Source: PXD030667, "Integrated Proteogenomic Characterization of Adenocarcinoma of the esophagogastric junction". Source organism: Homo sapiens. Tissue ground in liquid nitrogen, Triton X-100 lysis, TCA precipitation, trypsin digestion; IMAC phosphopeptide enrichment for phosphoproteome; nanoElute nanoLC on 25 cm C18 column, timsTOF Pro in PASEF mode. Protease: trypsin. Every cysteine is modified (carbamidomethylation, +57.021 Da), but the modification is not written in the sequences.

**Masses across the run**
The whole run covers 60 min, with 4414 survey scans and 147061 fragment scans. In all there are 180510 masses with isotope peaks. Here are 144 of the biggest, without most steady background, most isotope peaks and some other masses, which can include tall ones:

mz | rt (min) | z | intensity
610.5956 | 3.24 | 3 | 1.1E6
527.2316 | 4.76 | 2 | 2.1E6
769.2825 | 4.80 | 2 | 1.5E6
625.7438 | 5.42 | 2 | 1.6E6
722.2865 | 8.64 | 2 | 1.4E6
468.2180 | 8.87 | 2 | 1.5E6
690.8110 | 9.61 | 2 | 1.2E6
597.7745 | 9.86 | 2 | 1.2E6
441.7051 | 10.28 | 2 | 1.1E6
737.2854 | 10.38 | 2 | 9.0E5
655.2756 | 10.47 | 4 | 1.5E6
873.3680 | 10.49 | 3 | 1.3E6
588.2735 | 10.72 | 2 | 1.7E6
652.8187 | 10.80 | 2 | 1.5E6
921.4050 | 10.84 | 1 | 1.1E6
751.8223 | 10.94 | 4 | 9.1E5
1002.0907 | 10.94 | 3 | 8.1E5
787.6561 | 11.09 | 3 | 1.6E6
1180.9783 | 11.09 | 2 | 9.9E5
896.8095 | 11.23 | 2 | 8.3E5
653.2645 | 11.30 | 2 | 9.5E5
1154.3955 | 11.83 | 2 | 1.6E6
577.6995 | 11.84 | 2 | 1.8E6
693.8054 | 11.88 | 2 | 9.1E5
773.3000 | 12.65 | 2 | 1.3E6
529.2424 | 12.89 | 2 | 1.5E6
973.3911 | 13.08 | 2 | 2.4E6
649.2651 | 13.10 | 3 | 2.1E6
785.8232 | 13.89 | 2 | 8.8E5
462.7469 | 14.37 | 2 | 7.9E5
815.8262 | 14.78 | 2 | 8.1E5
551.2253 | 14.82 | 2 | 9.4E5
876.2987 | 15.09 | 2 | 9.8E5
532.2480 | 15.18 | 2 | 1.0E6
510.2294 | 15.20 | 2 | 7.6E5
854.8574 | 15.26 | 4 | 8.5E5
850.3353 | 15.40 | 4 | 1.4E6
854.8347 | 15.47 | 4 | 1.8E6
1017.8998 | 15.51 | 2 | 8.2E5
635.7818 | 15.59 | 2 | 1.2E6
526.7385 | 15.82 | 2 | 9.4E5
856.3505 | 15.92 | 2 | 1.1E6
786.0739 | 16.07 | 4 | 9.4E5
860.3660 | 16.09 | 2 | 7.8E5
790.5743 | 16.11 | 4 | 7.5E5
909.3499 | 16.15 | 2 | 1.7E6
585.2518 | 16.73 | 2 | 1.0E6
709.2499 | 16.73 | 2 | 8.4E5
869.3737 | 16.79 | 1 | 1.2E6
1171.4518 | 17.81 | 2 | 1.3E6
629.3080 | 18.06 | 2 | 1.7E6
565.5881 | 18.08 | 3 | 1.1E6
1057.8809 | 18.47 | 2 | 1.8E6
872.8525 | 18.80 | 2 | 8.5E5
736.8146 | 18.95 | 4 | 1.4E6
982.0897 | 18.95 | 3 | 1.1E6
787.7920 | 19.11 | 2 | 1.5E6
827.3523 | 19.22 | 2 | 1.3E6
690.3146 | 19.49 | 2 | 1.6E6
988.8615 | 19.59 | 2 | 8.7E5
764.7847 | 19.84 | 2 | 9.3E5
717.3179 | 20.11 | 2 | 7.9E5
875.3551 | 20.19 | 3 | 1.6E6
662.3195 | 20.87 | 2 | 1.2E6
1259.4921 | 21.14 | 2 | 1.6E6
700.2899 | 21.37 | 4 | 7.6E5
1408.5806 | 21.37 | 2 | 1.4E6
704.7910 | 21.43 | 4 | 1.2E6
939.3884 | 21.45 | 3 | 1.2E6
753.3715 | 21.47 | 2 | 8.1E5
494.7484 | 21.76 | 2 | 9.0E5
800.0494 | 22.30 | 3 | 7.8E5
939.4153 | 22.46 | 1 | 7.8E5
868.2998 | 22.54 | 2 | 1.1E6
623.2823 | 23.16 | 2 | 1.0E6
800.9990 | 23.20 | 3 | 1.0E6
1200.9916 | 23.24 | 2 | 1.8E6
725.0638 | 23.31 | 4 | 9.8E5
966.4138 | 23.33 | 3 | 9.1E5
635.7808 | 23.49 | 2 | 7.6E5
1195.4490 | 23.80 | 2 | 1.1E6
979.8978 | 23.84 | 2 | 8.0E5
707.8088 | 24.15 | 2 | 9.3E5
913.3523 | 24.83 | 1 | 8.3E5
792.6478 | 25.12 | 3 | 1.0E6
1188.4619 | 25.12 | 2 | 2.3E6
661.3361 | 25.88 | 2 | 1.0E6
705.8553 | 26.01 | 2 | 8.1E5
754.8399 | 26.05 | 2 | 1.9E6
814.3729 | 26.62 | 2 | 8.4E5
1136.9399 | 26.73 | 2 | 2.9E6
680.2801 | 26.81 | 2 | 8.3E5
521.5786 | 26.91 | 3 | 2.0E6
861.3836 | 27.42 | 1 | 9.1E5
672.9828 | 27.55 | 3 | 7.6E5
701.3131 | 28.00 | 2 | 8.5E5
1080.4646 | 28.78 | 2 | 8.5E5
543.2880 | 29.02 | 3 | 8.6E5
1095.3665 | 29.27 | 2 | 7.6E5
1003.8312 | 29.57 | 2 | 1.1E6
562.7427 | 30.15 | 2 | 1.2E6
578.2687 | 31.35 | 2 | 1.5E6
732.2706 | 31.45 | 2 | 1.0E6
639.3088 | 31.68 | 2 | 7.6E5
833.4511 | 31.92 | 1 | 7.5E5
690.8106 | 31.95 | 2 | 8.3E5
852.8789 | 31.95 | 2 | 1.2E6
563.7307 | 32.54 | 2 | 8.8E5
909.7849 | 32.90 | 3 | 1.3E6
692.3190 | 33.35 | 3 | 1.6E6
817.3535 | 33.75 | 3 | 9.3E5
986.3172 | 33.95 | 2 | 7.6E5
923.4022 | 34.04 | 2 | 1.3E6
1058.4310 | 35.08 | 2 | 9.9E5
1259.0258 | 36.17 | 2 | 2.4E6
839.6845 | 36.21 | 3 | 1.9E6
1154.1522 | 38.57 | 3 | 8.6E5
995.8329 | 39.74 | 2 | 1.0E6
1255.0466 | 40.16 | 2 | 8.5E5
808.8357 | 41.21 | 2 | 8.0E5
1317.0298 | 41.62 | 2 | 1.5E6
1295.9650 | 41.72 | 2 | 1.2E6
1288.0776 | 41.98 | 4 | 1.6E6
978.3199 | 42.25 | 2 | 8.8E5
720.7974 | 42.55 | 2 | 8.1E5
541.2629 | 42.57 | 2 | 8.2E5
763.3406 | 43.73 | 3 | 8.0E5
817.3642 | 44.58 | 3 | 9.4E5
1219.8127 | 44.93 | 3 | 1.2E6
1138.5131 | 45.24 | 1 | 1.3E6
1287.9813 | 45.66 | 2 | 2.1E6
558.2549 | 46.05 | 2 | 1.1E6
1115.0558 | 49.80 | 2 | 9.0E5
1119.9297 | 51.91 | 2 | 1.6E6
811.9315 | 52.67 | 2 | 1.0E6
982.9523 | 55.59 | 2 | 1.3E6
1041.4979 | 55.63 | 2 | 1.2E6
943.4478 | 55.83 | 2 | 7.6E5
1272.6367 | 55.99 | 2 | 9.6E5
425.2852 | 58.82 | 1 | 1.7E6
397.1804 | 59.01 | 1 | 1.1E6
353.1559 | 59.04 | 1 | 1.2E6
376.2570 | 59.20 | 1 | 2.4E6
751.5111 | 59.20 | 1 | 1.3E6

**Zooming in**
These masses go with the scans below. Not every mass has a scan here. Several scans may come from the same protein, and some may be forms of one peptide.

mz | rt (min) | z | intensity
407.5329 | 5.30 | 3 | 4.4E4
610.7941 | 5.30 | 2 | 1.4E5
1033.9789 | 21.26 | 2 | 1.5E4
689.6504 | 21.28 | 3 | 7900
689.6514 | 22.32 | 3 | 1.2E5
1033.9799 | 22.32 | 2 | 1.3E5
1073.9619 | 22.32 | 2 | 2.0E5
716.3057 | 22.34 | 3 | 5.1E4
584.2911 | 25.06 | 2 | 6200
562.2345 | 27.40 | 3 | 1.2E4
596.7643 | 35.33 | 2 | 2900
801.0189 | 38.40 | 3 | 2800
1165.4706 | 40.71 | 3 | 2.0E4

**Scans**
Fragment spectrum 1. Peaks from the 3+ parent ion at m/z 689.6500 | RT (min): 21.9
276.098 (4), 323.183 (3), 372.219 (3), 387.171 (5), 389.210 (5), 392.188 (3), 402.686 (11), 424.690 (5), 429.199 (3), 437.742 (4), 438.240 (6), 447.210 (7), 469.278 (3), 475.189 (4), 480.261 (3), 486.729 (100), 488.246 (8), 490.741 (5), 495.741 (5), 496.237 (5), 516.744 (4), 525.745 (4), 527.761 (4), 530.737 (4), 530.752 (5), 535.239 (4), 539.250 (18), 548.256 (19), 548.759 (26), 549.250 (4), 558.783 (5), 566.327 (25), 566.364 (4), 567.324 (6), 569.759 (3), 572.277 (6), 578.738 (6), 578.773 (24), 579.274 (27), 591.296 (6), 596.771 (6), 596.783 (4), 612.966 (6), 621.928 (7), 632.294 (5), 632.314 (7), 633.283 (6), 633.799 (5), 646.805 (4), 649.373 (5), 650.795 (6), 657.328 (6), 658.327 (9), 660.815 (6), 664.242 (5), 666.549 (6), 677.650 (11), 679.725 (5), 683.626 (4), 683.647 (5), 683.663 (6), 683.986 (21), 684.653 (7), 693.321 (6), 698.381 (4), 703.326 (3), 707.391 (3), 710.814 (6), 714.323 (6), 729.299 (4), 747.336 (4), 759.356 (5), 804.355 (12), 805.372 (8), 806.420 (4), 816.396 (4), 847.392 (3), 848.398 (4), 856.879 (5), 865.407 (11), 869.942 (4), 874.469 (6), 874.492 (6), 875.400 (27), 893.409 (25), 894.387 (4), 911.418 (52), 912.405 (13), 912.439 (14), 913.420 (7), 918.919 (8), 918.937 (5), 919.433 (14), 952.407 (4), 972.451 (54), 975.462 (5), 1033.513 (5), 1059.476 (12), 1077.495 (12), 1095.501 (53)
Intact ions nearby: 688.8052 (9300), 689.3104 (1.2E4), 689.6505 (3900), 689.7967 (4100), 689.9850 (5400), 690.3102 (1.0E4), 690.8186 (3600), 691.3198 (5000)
Ions assigned: y3 +QPK 372.219 | y4 +P 469.278 | y5 +P 566.327 | y6 +T[+79.9663] 747.336 | y7 +G 804.355 | y7++ 402.686 | y8 +A 875.400 | y9 +P 972.451 | y9++ 486.729 | y10 +S 1059.476 | y11++ +P 578.773 | y13++ +GS 650.795 | y18++ 918.937 | b9 911.418 | b11 +PS 1095.501 | b11++ 548.256 | b12++ +P 596.783 | b13++ +A 632.294 | b14++ +G 660.815 | b18++ 912.405 | y6-H3PO4 649.373 | y8-H3PO4++ 389.210 | y8-H2O++ 429.199 | y9-H3PO4 874.469 | y9-H3PO4++ 437.742 | y11-H2O++ 569.759 | y18-H3PO4++ 869.942 | b6-NH3 693.321 | b9-H2O 893.409 | b9-NH3 894.387 | b9-H2O++ 447.210 | b10-H2O++ 495.741 | b10-NH3++ 496.237 | b11-H2O 1077.495 | b11-H2O++ 539.250 | b19-NH3++ 952.407 | prec-H2O+++ 683.647 | prec-NH3+++ 683.986 | y11++ 13C 579.274
Interpretation: ETPRPEGGSPSPAGT[+79.9663]PPQPK
ID confidence: 0.99

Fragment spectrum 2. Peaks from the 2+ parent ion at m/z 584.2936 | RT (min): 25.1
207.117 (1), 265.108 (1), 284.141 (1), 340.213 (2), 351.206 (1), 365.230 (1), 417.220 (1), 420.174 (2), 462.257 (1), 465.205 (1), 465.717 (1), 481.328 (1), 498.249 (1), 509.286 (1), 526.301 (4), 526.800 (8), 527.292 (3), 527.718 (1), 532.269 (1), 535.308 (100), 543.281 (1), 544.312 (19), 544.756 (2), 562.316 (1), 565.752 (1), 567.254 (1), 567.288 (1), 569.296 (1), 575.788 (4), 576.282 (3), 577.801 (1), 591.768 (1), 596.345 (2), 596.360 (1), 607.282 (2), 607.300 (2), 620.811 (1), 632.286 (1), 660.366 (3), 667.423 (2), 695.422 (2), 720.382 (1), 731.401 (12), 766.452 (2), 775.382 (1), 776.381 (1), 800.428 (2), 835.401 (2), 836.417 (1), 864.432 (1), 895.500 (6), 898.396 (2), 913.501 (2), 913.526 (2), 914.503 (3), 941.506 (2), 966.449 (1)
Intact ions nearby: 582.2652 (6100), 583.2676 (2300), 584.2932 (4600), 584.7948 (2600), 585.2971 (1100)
Ions assigned: y6 660.366 | y7 +A 731.401 | y8 +S[+79.9663] 898.396 | b5 607.300 | b8 +SVA 864.432 | y5-H2O 543.281 | y8-H3PO4 800.428 | y9-H3PO4 913.501 | b6-H3PO4 596.345 | b7-H3PO4 695.422 | b7-H2O 775.382 | b8-H3PO4 766.452 | b9-H3PO4 895.500 | prec-H3PO4++ 535.308 | prec-NH3++ 575.788
Interpretation: RIS[+79.9663]AVSVAER
ID confidence: 0.99

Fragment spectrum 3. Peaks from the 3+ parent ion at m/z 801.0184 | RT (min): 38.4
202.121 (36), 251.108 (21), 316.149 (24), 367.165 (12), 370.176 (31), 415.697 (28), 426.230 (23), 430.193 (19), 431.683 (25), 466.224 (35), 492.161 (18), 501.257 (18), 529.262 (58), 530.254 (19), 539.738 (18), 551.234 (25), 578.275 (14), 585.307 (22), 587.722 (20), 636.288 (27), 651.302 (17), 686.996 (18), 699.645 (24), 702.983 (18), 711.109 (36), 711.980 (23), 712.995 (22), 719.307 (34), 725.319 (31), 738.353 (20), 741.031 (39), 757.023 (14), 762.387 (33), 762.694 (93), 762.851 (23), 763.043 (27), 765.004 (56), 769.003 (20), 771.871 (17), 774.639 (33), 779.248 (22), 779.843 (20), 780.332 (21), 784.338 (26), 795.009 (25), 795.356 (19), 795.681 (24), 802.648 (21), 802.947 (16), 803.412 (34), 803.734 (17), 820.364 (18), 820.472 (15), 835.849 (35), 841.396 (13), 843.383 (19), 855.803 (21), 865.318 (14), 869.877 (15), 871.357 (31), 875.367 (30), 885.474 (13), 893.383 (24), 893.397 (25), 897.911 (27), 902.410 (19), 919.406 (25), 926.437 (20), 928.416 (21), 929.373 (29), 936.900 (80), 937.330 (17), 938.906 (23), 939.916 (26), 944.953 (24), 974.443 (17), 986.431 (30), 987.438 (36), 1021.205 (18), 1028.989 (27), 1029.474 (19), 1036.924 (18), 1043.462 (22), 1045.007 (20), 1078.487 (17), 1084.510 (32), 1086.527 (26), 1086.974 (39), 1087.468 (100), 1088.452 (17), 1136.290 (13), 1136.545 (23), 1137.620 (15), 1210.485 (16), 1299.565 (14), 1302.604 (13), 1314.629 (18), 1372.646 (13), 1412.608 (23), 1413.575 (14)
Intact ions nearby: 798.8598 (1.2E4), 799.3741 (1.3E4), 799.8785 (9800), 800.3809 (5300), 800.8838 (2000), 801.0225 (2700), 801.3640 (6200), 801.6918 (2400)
Ions assigned: y15++ 779.843 | y17++ +NI 893.397 | y18++ +S 936.900 | y19++ +V 986.431 | y20++ +N 1043.462 | y21++ +S 1086.974 | b3 +DLS 316.149 | b4 +N 430.193 | b5 +V 529.262 | b12++ 651.302 | b13 +A 1372.646 | y9-H3PO4++ 415.697 | y10-H3PO4++ 466.224 | y21-NH3++ 1078.487 | b11-H2O 1136.545 | b15-H3PO4++ 771.871 | prec-H2O+++ 795.009 | prec-NH3+++ 795.356 | y21++ 13C 1087.468
Interpretation: DLSNVSNIHSSFATS[+79.9663]PTGASNSK
ID confidence: 0.65
Close rivals: DLSNVSNIHSSFATSPTGASNS[+79.9663]K 0.10; DLSNVSNIHSSFATSPTGAS[+79.9663]NSK 0.05

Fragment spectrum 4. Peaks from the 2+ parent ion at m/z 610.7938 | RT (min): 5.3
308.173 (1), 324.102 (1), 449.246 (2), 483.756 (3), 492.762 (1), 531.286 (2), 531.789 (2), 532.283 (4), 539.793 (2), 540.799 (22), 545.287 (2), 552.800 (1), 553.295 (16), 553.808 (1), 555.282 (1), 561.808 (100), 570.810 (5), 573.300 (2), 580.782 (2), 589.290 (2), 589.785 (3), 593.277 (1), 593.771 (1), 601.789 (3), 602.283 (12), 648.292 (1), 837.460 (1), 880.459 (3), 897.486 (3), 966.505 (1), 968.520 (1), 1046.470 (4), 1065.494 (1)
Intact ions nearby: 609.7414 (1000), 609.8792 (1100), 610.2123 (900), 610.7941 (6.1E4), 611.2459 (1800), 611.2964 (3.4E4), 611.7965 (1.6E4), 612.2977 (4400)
Ions assigned: y5 573.300 | y8 +PAR 897.486 | y8++ 449.246 | b2 +RS[+79.9663] 324.102 | b5 +PAR 648.292 | b9 1046.470 | y5-H2O 555.282 | y8-NH3 880.459 | y9-H3PO4 966.505 | y9-H3PO4++ 483.756 | prec-H3PO4++ 561.808 | prec-H2O++ 601.789 | prec-NH3++ 602.283
Interpretation: RS[+79.9663]PARPATER
ID confidence: 0.90

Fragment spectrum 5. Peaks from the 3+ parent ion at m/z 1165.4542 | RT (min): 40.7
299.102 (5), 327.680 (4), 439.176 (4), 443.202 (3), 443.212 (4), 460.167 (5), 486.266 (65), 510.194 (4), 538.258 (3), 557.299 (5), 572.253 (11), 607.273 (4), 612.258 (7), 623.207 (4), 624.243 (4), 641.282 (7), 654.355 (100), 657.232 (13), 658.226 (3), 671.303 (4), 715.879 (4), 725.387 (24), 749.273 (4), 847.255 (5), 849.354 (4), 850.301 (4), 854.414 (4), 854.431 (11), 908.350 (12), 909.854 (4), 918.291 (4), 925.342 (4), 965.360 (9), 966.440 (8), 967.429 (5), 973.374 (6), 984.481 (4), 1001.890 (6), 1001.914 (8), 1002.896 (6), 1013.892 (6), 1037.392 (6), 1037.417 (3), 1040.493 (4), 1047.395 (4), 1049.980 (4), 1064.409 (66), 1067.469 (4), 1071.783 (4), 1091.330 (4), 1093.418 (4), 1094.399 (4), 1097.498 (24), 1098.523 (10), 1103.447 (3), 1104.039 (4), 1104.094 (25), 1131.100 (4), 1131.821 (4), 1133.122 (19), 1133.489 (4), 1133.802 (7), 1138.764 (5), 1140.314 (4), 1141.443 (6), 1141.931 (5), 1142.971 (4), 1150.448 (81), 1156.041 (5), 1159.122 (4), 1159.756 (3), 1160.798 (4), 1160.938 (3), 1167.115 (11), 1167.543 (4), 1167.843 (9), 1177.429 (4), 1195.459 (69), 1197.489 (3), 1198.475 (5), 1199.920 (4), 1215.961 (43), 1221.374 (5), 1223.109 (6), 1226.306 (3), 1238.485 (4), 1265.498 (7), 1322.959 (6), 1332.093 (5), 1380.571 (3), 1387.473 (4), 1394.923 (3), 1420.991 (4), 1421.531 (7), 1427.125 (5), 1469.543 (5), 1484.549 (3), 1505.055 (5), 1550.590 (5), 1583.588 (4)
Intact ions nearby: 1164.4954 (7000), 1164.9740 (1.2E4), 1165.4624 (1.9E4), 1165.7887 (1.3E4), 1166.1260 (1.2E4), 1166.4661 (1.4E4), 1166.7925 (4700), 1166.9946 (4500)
Ions assigned: y6 486.266 | y7 +A 557.299 | y8 +P 654.355 | y8++ 327.680 | y9 +A 725.387 | y10 +E 854.431 | y12 +GE 1040.493 | y13 +G 1097.498 | y15++ +ED 671.303 | y19++ 908.350 | y21++ +EE 1037.392 | y23++ +PE 1150.448 | y24++ +M 1215.961 | y25++ +V 1265.498 | b4 443.212 | b5 +E 572.253 | b8 +S[+79.9663]PE 965.360 | b9 +V 1064.409 | b10 +M 1195.459 | b12 +PE 1421.531 | b13 +E 1550.590 | y22-NH3++ 1093.418 | y23-H2O++ 1141.443 | y23-NH3++ 1141.931 | b6-H3PO4 641.282 | b9-H3PO4 966.440 | b10-H2O 1177.429 | prec-NH3+++ 1159.756
Interpretation: EAELES[+79.9663]PEVMPEEEDEDDEDGGEEAPAPGGAGK
ID confidence: 0.98

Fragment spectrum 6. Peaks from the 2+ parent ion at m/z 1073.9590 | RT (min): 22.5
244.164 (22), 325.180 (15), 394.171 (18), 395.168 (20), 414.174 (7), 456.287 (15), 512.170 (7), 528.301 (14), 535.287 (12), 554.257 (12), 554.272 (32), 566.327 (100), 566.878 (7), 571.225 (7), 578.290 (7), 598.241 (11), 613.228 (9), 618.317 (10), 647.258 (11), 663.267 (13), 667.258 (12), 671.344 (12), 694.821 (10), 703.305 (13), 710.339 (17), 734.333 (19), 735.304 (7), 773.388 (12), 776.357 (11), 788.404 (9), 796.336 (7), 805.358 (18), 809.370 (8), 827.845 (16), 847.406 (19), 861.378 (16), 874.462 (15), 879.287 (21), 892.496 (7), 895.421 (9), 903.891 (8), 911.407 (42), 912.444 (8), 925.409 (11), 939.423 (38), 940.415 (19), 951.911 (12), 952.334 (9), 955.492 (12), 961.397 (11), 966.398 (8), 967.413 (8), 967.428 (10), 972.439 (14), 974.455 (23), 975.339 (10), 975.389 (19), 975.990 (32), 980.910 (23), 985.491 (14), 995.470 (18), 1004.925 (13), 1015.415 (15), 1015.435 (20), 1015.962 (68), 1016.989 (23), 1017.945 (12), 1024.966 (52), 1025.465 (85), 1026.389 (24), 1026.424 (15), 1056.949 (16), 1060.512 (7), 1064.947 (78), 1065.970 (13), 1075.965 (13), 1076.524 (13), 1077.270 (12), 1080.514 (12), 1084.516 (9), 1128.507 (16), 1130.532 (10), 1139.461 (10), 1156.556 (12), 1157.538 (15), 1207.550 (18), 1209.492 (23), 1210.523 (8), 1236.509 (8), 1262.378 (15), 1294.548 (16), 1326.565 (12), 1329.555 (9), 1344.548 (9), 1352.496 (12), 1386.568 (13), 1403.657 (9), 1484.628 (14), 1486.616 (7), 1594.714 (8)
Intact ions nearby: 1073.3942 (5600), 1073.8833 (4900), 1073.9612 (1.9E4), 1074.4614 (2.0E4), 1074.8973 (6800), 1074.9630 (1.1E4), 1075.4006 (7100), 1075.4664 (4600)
Against scan 1, this peptide measures about 79.98 Da heavier. The peaks in common include scan 1's b9, y5 and y9. Moved by the same mass: scan 1's y10 to 1139.461.
Ions assigned: y2 +PK 244.164 | y5 +PPQ 566.327 | y9 972.439 | y10 +S[+79.9663] 1139.461 | y11 +P 1236.509 | b6 710.339 | b9 +GGS 911.407 | y9-H3PO4 874.462 | b13-H2O++ 663.267 | b19-H3PO4++ 951.911 | prec-H3PO4++ 1024.966 | prec-H2O++ 1064.947 | prec-H3PO4++ 13C 1025.465
Interpretation: ETPRPEGGSPS[+79.9663]PAGT[+79.9663]PPQPK
ID confidence: 0.90

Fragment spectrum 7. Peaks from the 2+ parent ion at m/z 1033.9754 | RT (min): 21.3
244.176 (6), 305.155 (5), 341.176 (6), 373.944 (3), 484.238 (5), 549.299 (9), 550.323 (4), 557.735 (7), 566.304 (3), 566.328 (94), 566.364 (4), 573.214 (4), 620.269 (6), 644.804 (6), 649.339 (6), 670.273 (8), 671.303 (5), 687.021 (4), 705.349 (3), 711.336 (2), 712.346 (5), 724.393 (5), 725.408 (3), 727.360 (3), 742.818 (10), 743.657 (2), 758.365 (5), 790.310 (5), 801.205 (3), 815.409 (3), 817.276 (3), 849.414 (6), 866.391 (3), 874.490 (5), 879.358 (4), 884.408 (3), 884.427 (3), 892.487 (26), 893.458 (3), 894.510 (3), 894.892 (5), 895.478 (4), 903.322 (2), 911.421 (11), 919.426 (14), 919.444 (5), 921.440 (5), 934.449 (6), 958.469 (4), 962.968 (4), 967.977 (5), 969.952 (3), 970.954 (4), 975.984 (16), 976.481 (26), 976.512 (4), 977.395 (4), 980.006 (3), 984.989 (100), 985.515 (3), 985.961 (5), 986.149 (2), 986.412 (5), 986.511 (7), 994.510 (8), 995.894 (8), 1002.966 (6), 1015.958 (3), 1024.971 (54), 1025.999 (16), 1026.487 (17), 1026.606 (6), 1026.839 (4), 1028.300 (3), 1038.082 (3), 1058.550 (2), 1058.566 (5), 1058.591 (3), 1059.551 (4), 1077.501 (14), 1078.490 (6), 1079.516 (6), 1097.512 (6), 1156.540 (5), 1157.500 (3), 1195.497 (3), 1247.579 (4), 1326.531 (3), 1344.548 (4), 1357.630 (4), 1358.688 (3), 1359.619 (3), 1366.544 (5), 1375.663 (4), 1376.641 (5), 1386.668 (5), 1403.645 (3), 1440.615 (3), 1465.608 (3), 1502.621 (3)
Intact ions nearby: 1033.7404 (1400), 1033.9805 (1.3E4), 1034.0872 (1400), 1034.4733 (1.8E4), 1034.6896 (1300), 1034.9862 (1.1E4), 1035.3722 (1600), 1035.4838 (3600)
Relative to scan 6, the neutral mass is about 79.97 Da lighter. Recurring here: scan 6's b9 and y5. Moved by the same mass: that scan's y9 to 892.487, y11 to 1156.540.
Ions assigned: y5 566.328 | y7 +GT 724.393 | y9 +PA 892.487 | y11 +PS[+79.9663] 1156.540 | b9 911.421 | y5-NH3 549.299 | y11-H3PO4 1058.566 | b11-H3PO4 1077.501 | b13-NH3 1326.531 | b15-H3PO4 1403.645 | prec-H3PO4++ 984.989 | prec-H2O++ 1024.971
Interpretation: ETPRPEGGSPS[+79.9663]PAGTPPQPK
ID confidence: 0.90

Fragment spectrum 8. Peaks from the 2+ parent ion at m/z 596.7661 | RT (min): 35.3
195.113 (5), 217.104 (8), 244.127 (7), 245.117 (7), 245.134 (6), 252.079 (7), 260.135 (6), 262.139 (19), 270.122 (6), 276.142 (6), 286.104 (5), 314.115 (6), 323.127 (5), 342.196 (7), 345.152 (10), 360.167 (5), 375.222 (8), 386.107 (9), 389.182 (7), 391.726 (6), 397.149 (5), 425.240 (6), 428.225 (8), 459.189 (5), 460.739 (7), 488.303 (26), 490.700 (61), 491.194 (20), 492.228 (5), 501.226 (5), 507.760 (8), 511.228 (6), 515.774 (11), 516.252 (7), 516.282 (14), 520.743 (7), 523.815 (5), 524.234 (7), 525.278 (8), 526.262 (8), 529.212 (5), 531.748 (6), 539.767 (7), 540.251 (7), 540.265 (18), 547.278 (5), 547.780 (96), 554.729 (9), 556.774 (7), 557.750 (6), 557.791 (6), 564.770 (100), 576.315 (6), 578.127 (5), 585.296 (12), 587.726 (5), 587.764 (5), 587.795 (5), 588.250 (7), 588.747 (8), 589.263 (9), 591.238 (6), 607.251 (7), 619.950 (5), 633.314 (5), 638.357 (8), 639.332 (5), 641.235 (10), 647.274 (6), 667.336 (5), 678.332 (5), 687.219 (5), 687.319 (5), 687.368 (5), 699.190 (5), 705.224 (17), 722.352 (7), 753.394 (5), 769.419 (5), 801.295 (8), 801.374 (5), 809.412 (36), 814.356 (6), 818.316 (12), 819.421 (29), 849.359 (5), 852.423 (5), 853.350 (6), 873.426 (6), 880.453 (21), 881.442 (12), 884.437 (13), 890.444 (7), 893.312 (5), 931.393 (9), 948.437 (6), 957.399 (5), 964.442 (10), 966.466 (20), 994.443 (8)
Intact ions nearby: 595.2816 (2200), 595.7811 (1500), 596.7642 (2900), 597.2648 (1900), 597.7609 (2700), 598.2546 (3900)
Ions assigned: y2 +DK 262.139 | y3 +I 375.222 | y4 +I 488.303 | b2 +KM[+15.9949] 276.142 | b5 +S[+79.9663]FD 705.224 | b6 +I 818.316 | b7 +I 931.393 | y2-H2O 244.127 | y2-NH3 245.117 | y7-H3PO4 819.421 | y8-H3PO4 966.466 | b3-H3PO4 345.152 | b4-H3PO4 492.228 | b5-H3PO4 607.251 | b5-H2O 687.219 | b6-NH3 801.295 | b8-H3PO4 948.437 | prec-H3PO4++ 547.780 | prec-CH4SO++ 564.770 | prec-H2O++ 587.764 | prec-NH3++ 588.250 | prec-NH3++ 13C 588.747
Interpretation: KM[+15.9949]S[+79.9663]FDIIDK
ID confidence: 0.99

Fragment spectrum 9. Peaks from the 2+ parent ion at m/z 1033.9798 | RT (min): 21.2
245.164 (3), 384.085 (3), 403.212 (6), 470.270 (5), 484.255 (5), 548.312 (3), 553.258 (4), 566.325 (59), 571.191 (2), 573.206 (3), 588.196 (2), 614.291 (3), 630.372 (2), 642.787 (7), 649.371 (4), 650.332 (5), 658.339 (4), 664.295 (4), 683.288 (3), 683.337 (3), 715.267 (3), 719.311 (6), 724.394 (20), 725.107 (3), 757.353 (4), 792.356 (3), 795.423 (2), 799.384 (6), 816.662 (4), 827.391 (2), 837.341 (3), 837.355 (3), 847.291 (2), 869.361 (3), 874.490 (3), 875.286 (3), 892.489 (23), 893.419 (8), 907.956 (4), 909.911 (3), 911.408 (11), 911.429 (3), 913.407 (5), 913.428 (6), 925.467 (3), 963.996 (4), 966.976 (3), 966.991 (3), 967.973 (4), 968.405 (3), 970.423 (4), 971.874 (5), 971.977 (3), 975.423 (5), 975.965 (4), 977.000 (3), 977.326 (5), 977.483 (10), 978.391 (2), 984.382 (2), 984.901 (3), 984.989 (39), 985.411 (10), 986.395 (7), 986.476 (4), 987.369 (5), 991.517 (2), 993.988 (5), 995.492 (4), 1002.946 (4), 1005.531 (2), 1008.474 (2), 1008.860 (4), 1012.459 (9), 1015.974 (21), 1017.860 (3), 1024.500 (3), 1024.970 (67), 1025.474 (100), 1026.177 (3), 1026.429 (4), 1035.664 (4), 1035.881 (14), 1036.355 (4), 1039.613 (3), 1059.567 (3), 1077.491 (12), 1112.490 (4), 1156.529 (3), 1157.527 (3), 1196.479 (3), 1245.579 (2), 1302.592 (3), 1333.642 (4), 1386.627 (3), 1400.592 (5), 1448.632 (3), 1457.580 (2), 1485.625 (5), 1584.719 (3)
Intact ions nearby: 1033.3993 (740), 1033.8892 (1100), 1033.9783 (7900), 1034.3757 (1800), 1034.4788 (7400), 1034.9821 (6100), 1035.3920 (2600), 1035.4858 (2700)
Same precursor as scan 7 and at about the same time. Shared peaks include that scan's b9, y5, y7, y9 and y11.
Ions assigned: y5 566.325 | y7 +GT 724.394 | y8 +A 795.423 | y9 +P 892.489 | y11 +PS[+79.9663] 1156.529 | y16++ 792.356 | b4 484.255 | b9 911.429 | b10 +P 1008.474 | b14 1400.592 | y6-H2O 649.371 | y9-H2O 874.490 | b9-H2O 893.419 | b11-H3PO4 1077.491 | b13-H3PO4 1245.579 | b14-H3PO4 1302.592 | b17-H3PO4++ 799.384 | prec-H3PO4++ 984.989 | prec-H2O++ 1024.970 | prec-NH3++ 1025.474 | y11 13C 1157.527
Interpretation: ETPRPEGGSPS[+79.9663]PAGTPPQPK
ID confidence: 0.90

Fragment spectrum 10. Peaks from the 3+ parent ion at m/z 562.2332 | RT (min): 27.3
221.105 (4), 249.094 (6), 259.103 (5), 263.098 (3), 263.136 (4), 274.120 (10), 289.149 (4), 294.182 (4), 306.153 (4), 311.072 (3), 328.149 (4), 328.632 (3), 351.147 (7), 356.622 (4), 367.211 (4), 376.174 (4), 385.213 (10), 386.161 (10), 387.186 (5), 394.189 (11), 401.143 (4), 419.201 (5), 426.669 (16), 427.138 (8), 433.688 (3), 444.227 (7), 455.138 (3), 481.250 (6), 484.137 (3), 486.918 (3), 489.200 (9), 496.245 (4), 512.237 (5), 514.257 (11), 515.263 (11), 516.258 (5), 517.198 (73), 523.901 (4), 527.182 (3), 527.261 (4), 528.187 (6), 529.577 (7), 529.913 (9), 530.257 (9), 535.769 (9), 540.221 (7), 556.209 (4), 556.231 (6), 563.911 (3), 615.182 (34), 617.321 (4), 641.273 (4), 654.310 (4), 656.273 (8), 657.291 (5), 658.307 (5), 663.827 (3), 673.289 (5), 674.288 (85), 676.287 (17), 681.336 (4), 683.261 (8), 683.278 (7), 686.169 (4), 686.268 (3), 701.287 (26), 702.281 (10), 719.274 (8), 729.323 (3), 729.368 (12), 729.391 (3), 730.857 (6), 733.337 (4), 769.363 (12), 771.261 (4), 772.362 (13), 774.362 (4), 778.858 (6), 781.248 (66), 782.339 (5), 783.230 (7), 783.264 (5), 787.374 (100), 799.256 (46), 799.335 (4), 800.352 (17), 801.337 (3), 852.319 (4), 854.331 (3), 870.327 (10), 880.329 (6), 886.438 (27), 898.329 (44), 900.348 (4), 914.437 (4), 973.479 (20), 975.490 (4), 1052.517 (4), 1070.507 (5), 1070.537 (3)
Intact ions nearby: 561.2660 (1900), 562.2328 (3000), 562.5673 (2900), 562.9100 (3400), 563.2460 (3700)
Ions assigned: y3 +HTK 385.213 | y4 +E 514.257 | y5 +C 674.288 | y6 +I 787.374 | y6++ 394.189 | y7 +V 886.438 | y8 +S 973.479 | y9 +P 1070.537 | y9++ 535.769 | b3 +RCS[+79.9663] 484.137 | b4 +M 615.182 | b5++ +P 356.622 | b6 +S 799.256 | b7 +V 898.329 | b11++ 719.274 | y3-H2O 367.211 | y4-H2O 496.245 | y5-H2O 656.273 | y6-H2O 769.363 | y9-H2O 1052.517 | y9-NH3++ 527.261 | y11-NH3++ 676.287 | b3-H3PO4 386.161 | b4-H3PO4 517.198 | b4-H3PO4++ 259.103 | b6-H3PO4 701.287 | b6-H2O 781.248 | b6-H3PO4++ 351.147 | b7-H3PO4 800.352 | b7-H2O 880.329 | a2 289.149 | a6 771.261 | a7 870.327 | prec-H3PO4+++ 529.577 | prec-H2O+++ 556.231 | internal-IC 274.120 | internal-CEH 427.138 | internal-CEHT 528.187 | internal-ICEH 540.221 | prec-H3PO4+++ 13C 529.913
Interpretation: RCS[+79.9663]MPSVICEHTK
ID confidence: 0.99

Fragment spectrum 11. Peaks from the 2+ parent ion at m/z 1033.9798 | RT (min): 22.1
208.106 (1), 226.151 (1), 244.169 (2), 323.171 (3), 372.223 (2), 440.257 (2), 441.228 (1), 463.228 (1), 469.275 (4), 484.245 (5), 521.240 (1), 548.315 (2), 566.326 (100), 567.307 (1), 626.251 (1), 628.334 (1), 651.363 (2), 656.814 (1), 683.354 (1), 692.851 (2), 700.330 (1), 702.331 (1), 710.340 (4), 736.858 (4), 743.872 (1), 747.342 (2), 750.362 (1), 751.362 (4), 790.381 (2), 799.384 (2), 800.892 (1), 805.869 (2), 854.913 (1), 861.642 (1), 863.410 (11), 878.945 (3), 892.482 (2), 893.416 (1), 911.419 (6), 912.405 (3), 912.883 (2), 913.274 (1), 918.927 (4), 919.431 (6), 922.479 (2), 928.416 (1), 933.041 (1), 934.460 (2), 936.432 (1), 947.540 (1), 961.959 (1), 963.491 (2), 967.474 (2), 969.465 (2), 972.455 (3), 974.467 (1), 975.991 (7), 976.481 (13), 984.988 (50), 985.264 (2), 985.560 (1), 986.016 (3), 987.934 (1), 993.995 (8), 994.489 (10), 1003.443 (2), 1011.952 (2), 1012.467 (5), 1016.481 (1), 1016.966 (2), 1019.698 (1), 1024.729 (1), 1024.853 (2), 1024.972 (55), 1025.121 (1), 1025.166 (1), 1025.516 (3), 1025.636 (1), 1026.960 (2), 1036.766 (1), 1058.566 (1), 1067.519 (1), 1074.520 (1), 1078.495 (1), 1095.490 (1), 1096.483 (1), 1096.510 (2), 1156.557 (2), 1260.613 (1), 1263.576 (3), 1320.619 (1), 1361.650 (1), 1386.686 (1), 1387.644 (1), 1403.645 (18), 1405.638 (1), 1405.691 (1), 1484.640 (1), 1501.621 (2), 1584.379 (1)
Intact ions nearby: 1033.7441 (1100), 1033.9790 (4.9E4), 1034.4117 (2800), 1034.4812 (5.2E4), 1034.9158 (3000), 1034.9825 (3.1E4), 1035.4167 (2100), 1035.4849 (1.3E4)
The same precursor as scan 9. A modification may sit on another residue here, which would move the fragments between the two sites. Recurring here: scan 9's b4, b9 and y5.
Ions assigned: y2 +PK 244.169 | y3 +Q 372.223 | y4 +P 469.275 | y5 +P 566.326 | y6 +T[+79.9663] 747.342 | y9 +PAG 972.455 | y11 +PS 1156.557 | y18++ 918.927 | y19++ +T 969.465 | b4 484.245 | b6 +PE 710.340 | b9 +GGS 911.419 | b11 +PS 1095.490 | b13 +PA 1263.576 | b14 +G 1320.619 | b15 +T[+79.9663] 1501.621 | b18++ +PPQ 912.405 | y10-H2O++ 521.240 | y11-H3PO4 1058.566 | b9-H2O 893.416 | b11-NH3 1078.495 | b15-H3PO4 1403.645 | b15-H3PO4++ 702.331 | b17-H3PO4++ 799.384 | b18-H3PO4++ 863.410 | prec-H3PO4++ 984.988 | prec-H2O++ 1024.972 | internal-PPQ 323.171 | y18++ 13C 919.431
Interpretation: ETPRPEGGSPSPAGT[+79.9663]PPQPK
ID confidence: 0.99

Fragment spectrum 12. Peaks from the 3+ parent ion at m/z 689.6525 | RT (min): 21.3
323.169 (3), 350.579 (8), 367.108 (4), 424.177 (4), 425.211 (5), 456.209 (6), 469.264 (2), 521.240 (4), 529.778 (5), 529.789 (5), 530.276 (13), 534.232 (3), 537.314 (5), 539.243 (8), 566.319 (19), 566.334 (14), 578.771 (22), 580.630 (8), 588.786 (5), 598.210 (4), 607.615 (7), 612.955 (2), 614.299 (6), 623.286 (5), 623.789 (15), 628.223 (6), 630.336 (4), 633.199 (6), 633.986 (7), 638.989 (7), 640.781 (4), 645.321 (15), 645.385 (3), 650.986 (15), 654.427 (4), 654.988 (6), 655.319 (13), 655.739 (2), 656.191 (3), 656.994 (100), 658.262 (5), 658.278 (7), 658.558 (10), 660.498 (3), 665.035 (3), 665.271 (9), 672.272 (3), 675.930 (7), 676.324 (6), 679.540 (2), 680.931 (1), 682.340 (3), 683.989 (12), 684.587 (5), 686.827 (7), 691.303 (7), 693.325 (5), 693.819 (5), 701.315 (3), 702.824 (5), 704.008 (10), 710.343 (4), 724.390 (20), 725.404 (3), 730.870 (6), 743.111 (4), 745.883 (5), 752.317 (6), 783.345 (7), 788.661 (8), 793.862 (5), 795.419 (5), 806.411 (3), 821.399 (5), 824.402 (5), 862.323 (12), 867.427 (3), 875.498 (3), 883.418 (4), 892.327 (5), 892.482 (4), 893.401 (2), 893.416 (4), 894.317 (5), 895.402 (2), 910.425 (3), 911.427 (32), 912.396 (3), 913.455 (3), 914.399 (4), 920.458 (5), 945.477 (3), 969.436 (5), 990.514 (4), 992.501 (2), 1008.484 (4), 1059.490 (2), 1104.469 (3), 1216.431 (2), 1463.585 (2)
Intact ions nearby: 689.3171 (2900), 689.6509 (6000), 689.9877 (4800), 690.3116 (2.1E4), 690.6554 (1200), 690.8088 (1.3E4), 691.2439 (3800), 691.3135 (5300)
The same neutral mass as scan 7, at another charge and at about the same time. Shared peaks include scan 7's b9, y5, y7 and y9.
Ions assigned: y5 566.334 | y7 +GT 724.390 | y9 +PA 892.482 | y10 +S[+79.9663] 1059.490 | y11++ +P 578.771 | y18+++ 612.955 | b6 710.343 | b8 +GG 824.402 | b9 +S 911.427 | b9++ 456.209 | b10 +P 1008.484 | b13++ +S[+79.9663]PA 672.272 | b18++ 912.396 | y10-H2O++ 521.240 | y11-H3PO4++ 529.789 | y16-H2O++ 783.345 | y18-NH3++ 910.425 | y19-H3PO4++ 920.458 | b6-NH3 693.325 | b9-H2O 893.416 | b11-H3PO4++ 539.243 | b13-H3PO4++ 623.286 | a9 883.418 | prec-H3PO4+++ 656.994 | prec-NH3+++ 683.989 | internal-PPQ 323.169
Interpretation: ETPRPEGGSPS[+79.9663]PAGTPPQPK
ID confidence: 0.90

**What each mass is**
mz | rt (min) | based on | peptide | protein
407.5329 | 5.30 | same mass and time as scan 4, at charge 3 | RS[+79.9663]PARPATER | JPH2
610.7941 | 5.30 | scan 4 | RS[+79.9663]PARPATER | JPH2
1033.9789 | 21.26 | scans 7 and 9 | ETPRPEGGSPS[+79.9663]PAGTPPQPK | JPH2
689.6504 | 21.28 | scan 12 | ETPRPEGGSPS[+79.9663]PAGTPPQPK | JPH2
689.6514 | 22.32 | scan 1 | ETPRPEGGSPSPAGT[+79.9663]PPQPK | JPH2
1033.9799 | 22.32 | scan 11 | ETPRPEGGSPSPAGT[+79.9663]PPQPK | JPH2
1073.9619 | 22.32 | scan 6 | ETPRPEGGSPS[+79.9663]PAGT[+79.9663]PPQPK | JPH2
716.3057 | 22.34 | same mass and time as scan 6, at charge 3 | ETPRPEGGSPS[+79.9663]PAGT[+79.9663]PPQPK | JPH2
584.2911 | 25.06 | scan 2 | RIS[+79.9663]AVSVAER | DHX9
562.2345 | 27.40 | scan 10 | RCS[+79.9663]MPSVICEHTK | ANKRD12
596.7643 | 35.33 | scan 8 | KM[+15.9949]S[+79.9663]FDIIDK | SUGP2
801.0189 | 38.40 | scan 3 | DLSNVSNIHSSFATS[+79.9663]PTGASNSK (uncertain) | ANKRD12, if the peptide is right
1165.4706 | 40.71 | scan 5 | EAELES[+79.9663]PEVMPEEEDEDDEDGGEEAPAPGGAGK | SUGP2

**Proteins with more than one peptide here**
- Scans 1, 4, 6, 7, 9, 11 and 12: 2 peptides of Junctophilin-2 (JPH2, Q9BR39). These scans cover residues 476-495 and 533-542 of its 696 residues.
- Scans 5 and 8: 2 peptides of SURP and G-patch domain-containing protein 2 (SUGP2, Q8IX01). These scans cover residues 313-321 and 882-914 of its 1082 residues.